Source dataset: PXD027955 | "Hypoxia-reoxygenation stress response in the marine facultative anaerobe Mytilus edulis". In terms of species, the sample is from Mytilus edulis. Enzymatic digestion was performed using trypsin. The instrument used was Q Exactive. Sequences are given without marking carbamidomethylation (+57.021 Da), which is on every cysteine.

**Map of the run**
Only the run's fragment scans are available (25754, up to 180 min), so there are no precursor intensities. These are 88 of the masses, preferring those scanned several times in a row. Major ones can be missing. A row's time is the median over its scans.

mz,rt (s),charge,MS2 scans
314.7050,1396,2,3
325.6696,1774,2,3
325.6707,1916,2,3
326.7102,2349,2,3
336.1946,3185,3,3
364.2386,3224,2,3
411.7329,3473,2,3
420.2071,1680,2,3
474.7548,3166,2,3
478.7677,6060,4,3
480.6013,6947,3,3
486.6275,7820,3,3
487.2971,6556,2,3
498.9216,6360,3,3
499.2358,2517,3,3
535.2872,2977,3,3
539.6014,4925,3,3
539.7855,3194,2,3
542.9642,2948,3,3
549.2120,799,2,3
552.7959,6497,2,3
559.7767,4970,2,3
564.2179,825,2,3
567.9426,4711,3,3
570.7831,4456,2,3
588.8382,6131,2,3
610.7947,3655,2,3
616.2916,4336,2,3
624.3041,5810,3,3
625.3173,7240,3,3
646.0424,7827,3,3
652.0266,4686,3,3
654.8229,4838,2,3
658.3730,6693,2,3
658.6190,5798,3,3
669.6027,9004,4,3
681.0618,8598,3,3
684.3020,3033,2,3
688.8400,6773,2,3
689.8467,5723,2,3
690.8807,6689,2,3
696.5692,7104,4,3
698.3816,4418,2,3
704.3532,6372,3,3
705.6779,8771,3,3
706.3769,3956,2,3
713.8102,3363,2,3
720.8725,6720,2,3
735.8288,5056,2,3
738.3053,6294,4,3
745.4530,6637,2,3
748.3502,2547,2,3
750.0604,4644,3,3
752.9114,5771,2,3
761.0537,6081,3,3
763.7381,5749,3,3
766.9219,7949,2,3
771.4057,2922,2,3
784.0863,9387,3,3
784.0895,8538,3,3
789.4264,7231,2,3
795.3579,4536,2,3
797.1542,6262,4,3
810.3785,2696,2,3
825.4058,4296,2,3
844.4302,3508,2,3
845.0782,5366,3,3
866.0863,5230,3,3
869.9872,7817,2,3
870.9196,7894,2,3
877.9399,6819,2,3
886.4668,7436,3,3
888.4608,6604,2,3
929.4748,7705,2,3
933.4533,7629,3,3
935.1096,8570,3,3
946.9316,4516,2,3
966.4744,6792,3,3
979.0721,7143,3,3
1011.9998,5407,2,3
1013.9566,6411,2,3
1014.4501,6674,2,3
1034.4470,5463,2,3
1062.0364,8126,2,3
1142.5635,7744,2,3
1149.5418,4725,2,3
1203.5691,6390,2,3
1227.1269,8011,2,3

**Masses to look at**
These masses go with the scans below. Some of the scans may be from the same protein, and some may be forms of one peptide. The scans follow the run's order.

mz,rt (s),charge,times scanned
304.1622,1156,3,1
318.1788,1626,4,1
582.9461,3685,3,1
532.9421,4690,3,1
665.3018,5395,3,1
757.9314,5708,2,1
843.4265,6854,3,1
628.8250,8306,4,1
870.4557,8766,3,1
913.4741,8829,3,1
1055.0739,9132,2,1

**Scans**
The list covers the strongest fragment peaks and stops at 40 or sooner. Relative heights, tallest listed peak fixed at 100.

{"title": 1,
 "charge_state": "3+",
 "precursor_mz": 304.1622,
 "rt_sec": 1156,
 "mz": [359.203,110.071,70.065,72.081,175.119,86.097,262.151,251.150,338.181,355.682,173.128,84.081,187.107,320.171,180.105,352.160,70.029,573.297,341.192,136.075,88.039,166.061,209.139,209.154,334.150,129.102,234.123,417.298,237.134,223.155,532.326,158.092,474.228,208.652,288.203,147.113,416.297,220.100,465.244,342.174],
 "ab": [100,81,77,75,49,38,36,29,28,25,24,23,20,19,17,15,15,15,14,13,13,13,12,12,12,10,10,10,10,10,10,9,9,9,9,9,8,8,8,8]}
Assignment: SLHVDPSR
Estimated confidence: 99%
Interpreted peaks:
immonium P	70.07
immonium V	72.08
immonium L/I	86.10
immonium D	88.04
immonium H	110.07
y1-NH3	158.09
a2	173.13
y1	175.12
y3 2+	180.11
internal HV-CO	209.14
internal LH-CO	223.16
internal HV	237.13
internal LH	251.15
y2	262.15
b3-H2O	320.17
b3	338.18
y3-H2O	341.19
y3-NH3	342.17
internal HVD	352.16
y6 2+	355.68
y3	359.20
internal LHVD	465.24
y4	474.23
y5	573.30

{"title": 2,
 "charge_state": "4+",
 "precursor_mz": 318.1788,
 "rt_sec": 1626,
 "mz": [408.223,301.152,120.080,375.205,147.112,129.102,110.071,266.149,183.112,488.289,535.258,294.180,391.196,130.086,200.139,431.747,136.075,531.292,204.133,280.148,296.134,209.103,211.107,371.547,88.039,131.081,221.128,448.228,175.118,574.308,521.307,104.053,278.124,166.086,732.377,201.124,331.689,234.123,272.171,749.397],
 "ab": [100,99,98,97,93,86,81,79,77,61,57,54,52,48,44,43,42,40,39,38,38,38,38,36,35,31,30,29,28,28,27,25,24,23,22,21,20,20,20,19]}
Assignment: YLNTTRFLNK
Estimated confidence: 90%
Interpreted peaks:
immonium F	120.08
y1-H2O	129.10
y1-NH3	130.09
y2 2+	131.08
immonium Y	136.08
y1	147.11
b3	391.20
y4	521.31
b6	749.40

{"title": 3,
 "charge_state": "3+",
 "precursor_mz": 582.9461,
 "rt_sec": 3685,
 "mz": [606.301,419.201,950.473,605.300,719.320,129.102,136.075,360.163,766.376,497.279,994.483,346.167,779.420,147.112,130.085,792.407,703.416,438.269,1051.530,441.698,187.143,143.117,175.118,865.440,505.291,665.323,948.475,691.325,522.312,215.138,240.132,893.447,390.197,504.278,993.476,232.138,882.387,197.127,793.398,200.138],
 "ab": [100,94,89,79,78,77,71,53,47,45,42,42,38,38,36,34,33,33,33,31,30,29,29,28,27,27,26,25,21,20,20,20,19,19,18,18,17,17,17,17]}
Assignment: RFDYHYVTCGSTLK
Estimated confidence: 99%
Interpreted peaks:
y1-H2O	129.10
y1-NH3	130.09
immonium Y	136.08
y1	147.11
b5 2+	360.16
b3	419.20
b6 2+	441.70
y5	505.29
y6	665.32
a5	691.33
b5	719.32
y7	766.38
y8	865.44
b6	882.39

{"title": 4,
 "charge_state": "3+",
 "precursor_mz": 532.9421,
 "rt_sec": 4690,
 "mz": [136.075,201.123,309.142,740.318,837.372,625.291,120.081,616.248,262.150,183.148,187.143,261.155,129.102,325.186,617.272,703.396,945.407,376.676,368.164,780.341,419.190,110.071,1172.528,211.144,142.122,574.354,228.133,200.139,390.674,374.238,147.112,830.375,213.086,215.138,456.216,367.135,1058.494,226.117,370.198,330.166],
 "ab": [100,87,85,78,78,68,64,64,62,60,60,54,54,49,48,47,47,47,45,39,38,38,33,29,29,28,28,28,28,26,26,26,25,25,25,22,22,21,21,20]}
Assignment: LTPLNIDTICHDGK
Estimated confidence: 99%
Interpreted peaks:
immonium H	110.07
y1-H2O	129.10
y1	147.11
a2	187.14
b2	215.14
internal PLN	325.19
internal IDT	330.17
y4	456.22
y5	616.25
y7	830.38
y8	945.41
y9	1058.49
y10	1172.53

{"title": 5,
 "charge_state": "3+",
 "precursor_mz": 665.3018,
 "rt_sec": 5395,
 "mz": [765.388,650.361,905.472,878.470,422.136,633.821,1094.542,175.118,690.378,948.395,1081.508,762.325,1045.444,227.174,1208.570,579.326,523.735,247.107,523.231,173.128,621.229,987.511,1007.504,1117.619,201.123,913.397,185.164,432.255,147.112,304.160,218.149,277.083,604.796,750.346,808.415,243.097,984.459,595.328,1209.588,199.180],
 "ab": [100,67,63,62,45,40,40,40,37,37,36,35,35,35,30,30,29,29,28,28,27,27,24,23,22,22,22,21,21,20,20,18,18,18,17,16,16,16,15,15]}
Assignment: QYM[+15.9949]EAFNSELDAFKER
Estimated confidence: 99%
Interpreted peaks:
y1	175.12
internal M[+15.9949]E	277.08
y2	304.16
b3-NH3	422.14
y3	432.26
y4	579.33
y10 2+	604.80
b5-H2O	621.23
y5	650.36
y6	765.39
y7	878.47
y8	1007.50
y9	1094.54

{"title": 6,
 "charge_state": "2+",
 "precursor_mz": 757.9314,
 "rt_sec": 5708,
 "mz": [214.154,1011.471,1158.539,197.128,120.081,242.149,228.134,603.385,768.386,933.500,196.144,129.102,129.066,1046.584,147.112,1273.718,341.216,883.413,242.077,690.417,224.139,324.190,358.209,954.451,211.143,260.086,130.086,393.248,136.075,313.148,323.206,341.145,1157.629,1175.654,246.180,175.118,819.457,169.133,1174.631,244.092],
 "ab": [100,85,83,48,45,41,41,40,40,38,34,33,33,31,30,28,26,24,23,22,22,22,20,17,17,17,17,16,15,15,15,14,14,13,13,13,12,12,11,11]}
Assignment: QIVQINESPLFVK
Estimated confidence: 99%
Interpreted peaks:
immonium F	120.08
y1-H2O	129.10
y1-NH3	130.09
y1	147.11
internal PL	211.14
a2	214.15
b2-H2O	224.14
internal VQ	228.13
b2	242.15
internal NE	244.09
y2	246.18
b3-H2O	323.21
b3-NH3	324.19
b3	341.22
internal PLF	358.21
y3	393.25
y5	603.39
y6	690.42
y7	819.46
y8	933.50
y9	1046.58
y11	1273.72
Further peaks fit a co-eluting peptide: GDSVFGADYSTLER [z=2] - y1 175.12, b3 260.09, y6 768.39, y7 883.41, y8 954.45, y9 1011.47, y10 1158.54

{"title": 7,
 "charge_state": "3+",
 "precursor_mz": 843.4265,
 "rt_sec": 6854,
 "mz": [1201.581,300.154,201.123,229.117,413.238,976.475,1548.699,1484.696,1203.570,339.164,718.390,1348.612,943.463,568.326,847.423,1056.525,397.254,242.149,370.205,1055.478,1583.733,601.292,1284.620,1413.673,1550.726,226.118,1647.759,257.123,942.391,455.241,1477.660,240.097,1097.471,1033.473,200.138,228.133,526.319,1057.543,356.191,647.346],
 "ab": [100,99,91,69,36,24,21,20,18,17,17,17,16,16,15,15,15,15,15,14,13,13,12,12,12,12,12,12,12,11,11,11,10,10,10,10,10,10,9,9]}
Assignment: DIALLQQVVAEM[+15.9949]PQEEASYHIK
Estimated confidence: 99%
Interpreted peaks:
internal QV-CO	200.14
a2	201.12
internal PQ	226.12
internal QV	228.13
b2	229.12
internal LQ	242.15
internal QQ	257.12
b3	300.15
internal QQV	356.19
internal LQQ	370.21
y3	397.25
b4	413.24
b5	526.32
y10 2+	601.29
y5	647.35
y6	718.39
y7	847.42
y8	976.48
y10	1201.58
y11-CH4SO	1284.62
y11	1348.61
y12	1477.66
y13-CH4SO	1484.70
y13	1548.70
y14	1647.76

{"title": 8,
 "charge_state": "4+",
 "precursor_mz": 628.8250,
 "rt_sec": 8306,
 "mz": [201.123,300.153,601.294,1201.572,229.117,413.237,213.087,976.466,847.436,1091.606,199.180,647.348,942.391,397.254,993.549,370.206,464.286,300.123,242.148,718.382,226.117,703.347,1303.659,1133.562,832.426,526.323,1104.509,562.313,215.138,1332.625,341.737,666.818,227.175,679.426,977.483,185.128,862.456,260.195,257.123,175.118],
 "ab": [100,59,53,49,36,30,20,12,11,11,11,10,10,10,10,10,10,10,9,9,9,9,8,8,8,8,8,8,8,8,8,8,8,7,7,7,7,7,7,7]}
Compared with scan 7, the neutral mass is about 15.99 Da lighter. The peaks in common include scan 7's b5, y3, y5, y6, y7, y8, y10 and y10 2+. Moved by the same mass: scan 7's y11 to 1332.63.
Assignment: DIALLQQVVAEMPQEEASYHIK
Estimated confidence: 99%
Interpreted peaks:
internal IA	185.13
internal LL-CO	199.18
a2	201.12
internal PQ	226.12
internal LL	227.18
b2	229.12
internal LQ	242.15
internal QQ	257.12
y2	260.20
b3	300.15
internal LQQ	370.21
y3	397.25
b4	413.24
b5	526.32
y10 2+	601.29
y5	647.35
y11 2+	666.82
y6	718.38
y7	847.44
y8	976.47
y20-H2O 2+	1133.56
y10	1201.57
y11	1332.63

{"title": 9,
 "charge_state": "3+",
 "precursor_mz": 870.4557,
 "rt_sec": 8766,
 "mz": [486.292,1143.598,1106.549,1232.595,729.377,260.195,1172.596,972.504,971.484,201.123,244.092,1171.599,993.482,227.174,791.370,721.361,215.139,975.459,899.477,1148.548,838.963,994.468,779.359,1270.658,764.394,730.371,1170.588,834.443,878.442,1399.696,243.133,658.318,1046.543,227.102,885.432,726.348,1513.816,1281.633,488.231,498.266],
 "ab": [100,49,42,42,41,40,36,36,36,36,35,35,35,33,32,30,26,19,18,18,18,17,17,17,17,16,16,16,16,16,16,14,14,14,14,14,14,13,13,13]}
Assignment: KGVDM[+15.9949]MLTTLITGSPFGLGADPELK via the M+2 peak
Estimated confidence: 45%
Could also be: KGVDMM[+15.9949]LTTLITGSPFGLGADPELK via the M+2 peak (confidence 45%)
The peaks do not settle the modification site.
Interpreted peaks under the best match:
internal GAD	244.09
y2	260.20
y4	486.29
b9-H2O 2+	488.23
y7	729.38
b7	791.37
y9	899.48
b9-H2O	975.46
b9	993.48
y10	1046.54
b10	1106.55
y11	1143.60

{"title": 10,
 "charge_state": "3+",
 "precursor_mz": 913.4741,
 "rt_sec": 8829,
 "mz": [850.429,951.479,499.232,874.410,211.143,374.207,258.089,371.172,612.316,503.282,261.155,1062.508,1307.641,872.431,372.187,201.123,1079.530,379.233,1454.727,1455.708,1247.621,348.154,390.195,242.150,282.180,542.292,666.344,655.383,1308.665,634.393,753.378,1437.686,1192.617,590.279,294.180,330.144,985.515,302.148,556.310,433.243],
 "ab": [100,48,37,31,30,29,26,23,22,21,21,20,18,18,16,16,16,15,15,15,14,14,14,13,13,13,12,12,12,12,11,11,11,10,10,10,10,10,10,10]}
Assignment: ISVPIYPCLQLFDLQTPSYIENK
Estimated confidence: 99%
Interpreted peaks:
b2	201.12
internal PI	211.14
internal LQ	242.15
internal PC	258.09
y2	261.16
b3-H2O	282.18
internal PSY-H2O	330.14
internal PSY	348.15
internal PCL	371.17
y3-H2O	372.19
internal PIY	374.21
b4-H2O	379.23
y3	390.20
internal PCLQ	499.23
y4	503.28
internal PSYIE	590.28
internal PCLQL	612.32
b6-H2O	655.38
y5	666.34
y6	753.38
y7	850.43
y8	951.48
y9-NH3	1062.51
y9	1079.53
y10	1192.62
y11	1307.64
y12-NH3	1437.69
y12	1454.73

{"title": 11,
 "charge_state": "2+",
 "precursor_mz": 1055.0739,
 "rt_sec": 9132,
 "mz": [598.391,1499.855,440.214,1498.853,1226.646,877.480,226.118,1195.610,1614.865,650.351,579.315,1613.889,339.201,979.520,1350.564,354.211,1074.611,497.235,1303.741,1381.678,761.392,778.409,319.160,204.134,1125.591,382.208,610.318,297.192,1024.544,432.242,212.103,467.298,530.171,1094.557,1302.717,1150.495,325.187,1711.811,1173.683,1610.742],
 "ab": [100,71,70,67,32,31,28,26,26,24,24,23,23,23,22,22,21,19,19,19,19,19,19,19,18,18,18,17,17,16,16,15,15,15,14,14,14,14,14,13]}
Assignment: LGPGGLDPVEVFESLPQILK via the M+1 peak
Estimated confidence: 70%
Interpreted peaks:
internal GPG	212.10
a4	297.19
b4	325.19
internal LPQ	339.20
a5	354.21
b5	382.21
internal PGGLD	440.21
y5	598.39
b7	610.32
y9	1074.61
y10	1173.68
y11	1302.72
y13	1498.85
y13 M+1	1499.86
y14	1613.89

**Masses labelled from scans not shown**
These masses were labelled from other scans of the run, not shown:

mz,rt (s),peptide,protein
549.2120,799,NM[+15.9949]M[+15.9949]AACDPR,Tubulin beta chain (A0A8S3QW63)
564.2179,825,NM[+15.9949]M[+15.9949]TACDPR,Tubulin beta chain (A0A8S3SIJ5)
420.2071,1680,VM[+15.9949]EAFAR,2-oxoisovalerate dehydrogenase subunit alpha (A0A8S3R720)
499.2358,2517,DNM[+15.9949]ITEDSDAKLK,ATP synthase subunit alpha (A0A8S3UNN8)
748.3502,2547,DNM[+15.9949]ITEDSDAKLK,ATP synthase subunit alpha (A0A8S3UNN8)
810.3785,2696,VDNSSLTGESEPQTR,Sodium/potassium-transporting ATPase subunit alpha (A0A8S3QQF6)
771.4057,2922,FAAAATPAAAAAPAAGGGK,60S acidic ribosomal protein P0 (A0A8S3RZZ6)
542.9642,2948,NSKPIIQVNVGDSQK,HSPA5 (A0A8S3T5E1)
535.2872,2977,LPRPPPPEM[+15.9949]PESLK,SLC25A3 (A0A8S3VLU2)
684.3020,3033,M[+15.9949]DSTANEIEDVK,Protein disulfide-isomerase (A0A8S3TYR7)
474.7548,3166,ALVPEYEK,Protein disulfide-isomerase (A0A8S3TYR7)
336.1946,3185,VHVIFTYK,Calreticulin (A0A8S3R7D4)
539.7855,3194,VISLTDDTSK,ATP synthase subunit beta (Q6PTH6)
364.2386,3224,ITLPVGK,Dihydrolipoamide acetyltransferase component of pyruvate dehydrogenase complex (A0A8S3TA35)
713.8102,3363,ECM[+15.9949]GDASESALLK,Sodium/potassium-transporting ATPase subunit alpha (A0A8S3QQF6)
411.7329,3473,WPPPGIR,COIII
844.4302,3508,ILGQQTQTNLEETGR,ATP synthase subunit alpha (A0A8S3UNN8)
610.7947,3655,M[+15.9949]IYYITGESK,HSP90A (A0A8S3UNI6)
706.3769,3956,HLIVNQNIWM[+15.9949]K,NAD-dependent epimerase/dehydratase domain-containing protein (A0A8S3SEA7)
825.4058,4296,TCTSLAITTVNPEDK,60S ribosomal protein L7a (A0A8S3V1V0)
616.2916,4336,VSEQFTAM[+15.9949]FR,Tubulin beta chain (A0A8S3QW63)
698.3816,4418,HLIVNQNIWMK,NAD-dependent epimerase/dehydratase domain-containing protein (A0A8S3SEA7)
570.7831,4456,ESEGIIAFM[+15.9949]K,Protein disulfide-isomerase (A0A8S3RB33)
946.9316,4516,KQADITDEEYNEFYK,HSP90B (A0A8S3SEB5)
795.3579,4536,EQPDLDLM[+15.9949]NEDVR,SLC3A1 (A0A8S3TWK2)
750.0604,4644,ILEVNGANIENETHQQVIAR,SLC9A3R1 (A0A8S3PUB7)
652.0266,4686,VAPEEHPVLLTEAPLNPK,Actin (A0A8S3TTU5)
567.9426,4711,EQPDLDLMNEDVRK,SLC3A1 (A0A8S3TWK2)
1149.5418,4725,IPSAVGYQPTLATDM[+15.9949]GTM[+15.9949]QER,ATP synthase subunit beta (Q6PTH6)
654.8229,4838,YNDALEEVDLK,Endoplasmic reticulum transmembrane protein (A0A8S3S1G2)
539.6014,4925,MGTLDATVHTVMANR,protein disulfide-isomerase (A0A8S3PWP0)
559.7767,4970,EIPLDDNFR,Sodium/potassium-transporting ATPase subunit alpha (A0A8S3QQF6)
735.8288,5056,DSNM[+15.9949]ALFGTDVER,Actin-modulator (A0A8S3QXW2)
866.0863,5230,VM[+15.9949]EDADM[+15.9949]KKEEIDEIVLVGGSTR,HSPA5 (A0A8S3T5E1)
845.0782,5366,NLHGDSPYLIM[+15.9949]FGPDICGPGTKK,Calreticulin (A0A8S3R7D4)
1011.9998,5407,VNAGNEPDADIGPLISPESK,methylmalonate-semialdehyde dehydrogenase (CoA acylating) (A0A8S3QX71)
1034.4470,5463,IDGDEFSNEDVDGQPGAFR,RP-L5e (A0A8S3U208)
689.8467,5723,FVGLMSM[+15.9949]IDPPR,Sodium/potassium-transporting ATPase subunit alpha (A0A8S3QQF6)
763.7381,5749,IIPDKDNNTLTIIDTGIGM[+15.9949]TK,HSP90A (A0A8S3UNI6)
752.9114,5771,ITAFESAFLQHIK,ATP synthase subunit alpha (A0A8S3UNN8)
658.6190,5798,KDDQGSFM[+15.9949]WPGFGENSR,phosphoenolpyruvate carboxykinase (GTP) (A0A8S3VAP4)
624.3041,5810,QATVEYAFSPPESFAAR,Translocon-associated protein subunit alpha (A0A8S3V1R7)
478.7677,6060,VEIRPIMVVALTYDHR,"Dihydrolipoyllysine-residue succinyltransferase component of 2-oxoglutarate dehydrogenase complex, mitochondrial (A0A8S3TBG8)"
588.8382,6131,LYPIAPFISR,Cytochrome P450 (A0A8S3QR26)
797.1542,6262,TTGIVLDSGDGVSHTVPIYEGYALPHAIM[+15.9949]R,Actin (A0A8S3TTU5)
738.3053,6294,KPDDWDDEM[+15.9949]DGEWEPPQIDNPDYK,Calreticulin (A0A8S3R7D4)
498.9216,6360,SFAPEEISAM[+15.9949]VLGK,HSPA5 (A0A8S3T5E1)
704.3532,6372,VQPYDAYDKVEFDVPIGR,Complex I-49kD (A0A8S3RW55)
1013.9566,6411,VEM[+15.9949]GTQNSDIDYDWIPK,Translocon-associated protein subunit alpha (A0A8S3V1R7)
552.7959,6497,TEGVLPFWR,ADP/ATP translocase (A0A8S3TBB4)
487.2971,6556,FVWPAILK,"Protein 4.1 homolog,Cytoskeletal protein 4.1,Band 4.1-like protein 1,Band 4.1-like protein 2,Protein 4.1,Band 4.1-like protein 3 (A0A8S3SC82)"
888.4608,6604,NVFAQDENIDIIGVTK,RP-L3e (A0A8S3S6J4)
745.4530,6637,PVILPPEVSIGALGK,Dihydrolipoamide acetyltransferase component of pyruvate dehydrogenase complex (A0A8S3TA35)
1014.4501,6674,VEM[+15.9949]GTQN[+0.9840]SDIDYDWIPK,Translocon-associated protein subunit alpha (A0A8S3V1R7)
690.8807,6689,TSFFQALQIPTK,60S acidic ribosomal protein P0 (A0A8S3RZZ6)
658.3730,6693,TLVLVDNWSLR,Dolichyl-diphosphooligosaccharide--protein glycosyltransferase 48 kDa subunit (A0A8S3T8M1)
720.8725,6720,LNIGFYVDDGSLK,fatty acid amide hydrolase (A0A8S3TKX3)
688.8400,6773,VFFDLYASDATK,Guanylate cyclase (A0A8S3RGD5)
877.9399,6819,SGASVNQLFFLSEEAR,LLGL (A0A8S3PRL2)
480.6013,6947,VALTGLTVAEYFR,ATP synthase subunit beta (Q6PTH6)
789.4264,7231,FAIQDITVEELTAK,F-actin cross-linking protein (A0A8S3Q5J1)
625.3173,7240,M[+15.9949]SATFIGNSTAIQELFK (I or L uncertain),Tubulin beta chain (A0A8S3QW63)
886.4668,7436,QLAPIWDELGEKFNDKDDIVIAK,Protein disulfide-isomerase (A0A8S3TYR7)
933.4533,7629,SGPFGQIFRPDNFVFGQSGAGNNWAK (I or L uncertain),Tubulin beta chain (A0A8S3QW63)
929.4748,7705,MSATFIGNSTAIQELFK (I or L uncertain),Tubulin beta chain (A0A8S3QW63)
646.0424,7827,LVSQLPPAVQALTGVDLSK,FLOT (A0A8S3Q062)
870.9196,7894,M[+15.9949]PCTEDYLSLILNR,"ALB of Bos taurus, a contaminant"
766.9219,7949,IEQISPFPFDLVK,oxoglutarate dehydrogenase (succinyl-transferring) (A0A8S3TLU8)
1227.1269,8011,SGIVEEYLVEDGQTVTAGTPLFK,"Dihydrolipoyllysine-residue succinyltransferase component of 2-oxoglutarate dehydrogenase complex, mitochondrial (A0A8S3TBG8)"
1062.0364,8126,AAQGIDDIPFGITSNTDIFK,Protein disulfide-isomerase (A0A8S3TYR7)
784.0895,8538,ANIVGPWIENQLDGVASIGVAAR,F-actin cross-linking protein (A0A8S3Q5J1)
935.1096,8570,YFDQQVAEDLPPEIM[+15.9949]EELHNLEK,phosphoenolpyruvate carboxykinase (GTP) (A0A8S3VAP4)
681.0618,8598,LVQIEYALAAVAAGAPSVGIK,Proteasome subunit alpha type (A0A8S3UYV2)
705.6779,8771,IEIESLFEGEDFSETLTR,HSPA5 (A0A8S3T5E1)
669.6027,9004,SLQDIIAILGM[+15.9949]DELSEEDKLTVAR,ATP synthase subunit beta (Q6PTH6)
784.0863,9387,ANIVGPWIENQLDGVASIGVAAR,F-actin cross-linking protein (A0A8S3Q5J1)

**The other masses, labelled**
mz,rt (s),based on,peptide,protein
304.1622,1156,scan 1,SLHVDPSR,Alpha/beta hydrolase fold-3 domain-containing protein (A0A8S3QRD0)
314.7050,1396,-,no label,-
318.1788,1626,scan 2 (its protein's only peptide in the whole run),YLNTTRFLNK,HMCN (A0A8S3VBR5) (rests on one peptide)
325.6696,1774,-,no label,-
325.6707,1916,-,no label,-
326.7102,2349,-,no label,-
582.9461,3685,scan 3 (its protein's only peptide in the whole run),RFDYHYVTCGSTLK,"Stromal cell-derived factor 2-like protein 1,Stromal cell-derived factor 2-like protein,Stromal cell-derived factor 2 (A0A8S3SZQ5) (rests on one peptide)"
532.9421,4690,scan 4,LTPLNIDTICHDGK,Hsp90 chaperone protein kinase-targeting subunit (A0A8S3QKN7)
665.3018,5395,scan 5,QYM[+15.9949]EAFNSELDAFKER,Hsp90 chaperone protein kinase-targeting subunit (A0A8S3QKN7)
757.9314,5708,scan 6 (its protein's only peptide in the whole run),QIVQINESPLFVK,COP9 signalosome complex subunit 6 (A0A8S3T1L2) (rests on one peptide)
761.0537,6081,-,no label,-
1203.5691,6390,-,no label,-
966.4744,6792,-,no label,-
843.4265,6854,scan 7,DIALLQQVVAEM[+15.9949]PQEEASYHIK,Hsp90 chaperone protein kinase-targeting subunit (A0A8S3QKN7)
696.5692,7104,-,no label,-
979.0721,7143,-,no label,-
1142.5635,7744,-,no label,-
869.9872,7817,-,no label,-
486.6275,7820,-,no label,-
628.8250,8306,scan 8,DIALLQQVVAEMPQEEASYHIK,Hsp90 chaperone protein kinase-targeting subunit (A0A8S3QKN7)
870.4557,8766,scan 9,KGVDM[+15.9949]MLTTLITGSPFGLGADPELK via the M+2 peak (site uncertain),Alpha/beta hydrolase fold-3 domain-containing protein (A0A8S3QRD0)
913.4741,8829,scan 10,ISVPIYPCLQLFDLQTPSYIENK,Alpha/beta hydrolase fold-3 domain-containing protein (A0A8S3QRD0)
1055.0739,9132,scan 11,LGPGGLDPVEVFESLPQILK via the M+1 peak (uncertain),"Hsp90 chaperone protein kinase-targeting subunit (A0A8S3QKN7), if the peptide is right"

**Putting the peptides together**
- Scans 1, 9 and 10: 3 peptides of Alpha/beta hydrolase fold-3 domain-containing protein (MEDL_12315, A0A8S3QRD0). These scans cover residues 101-125, 216-223 and 249-271 of its 446 residues.
- Scans 4, 5, 7 and 8: 3 peptides of Hsp90 chaperone protein kinase-targeting subunit (MEDL_10004, A0A8S3QKN7). These scans cover residues 116-129, 252-267 and 318-339 of its 406 residues. Scan 11 may belong here too.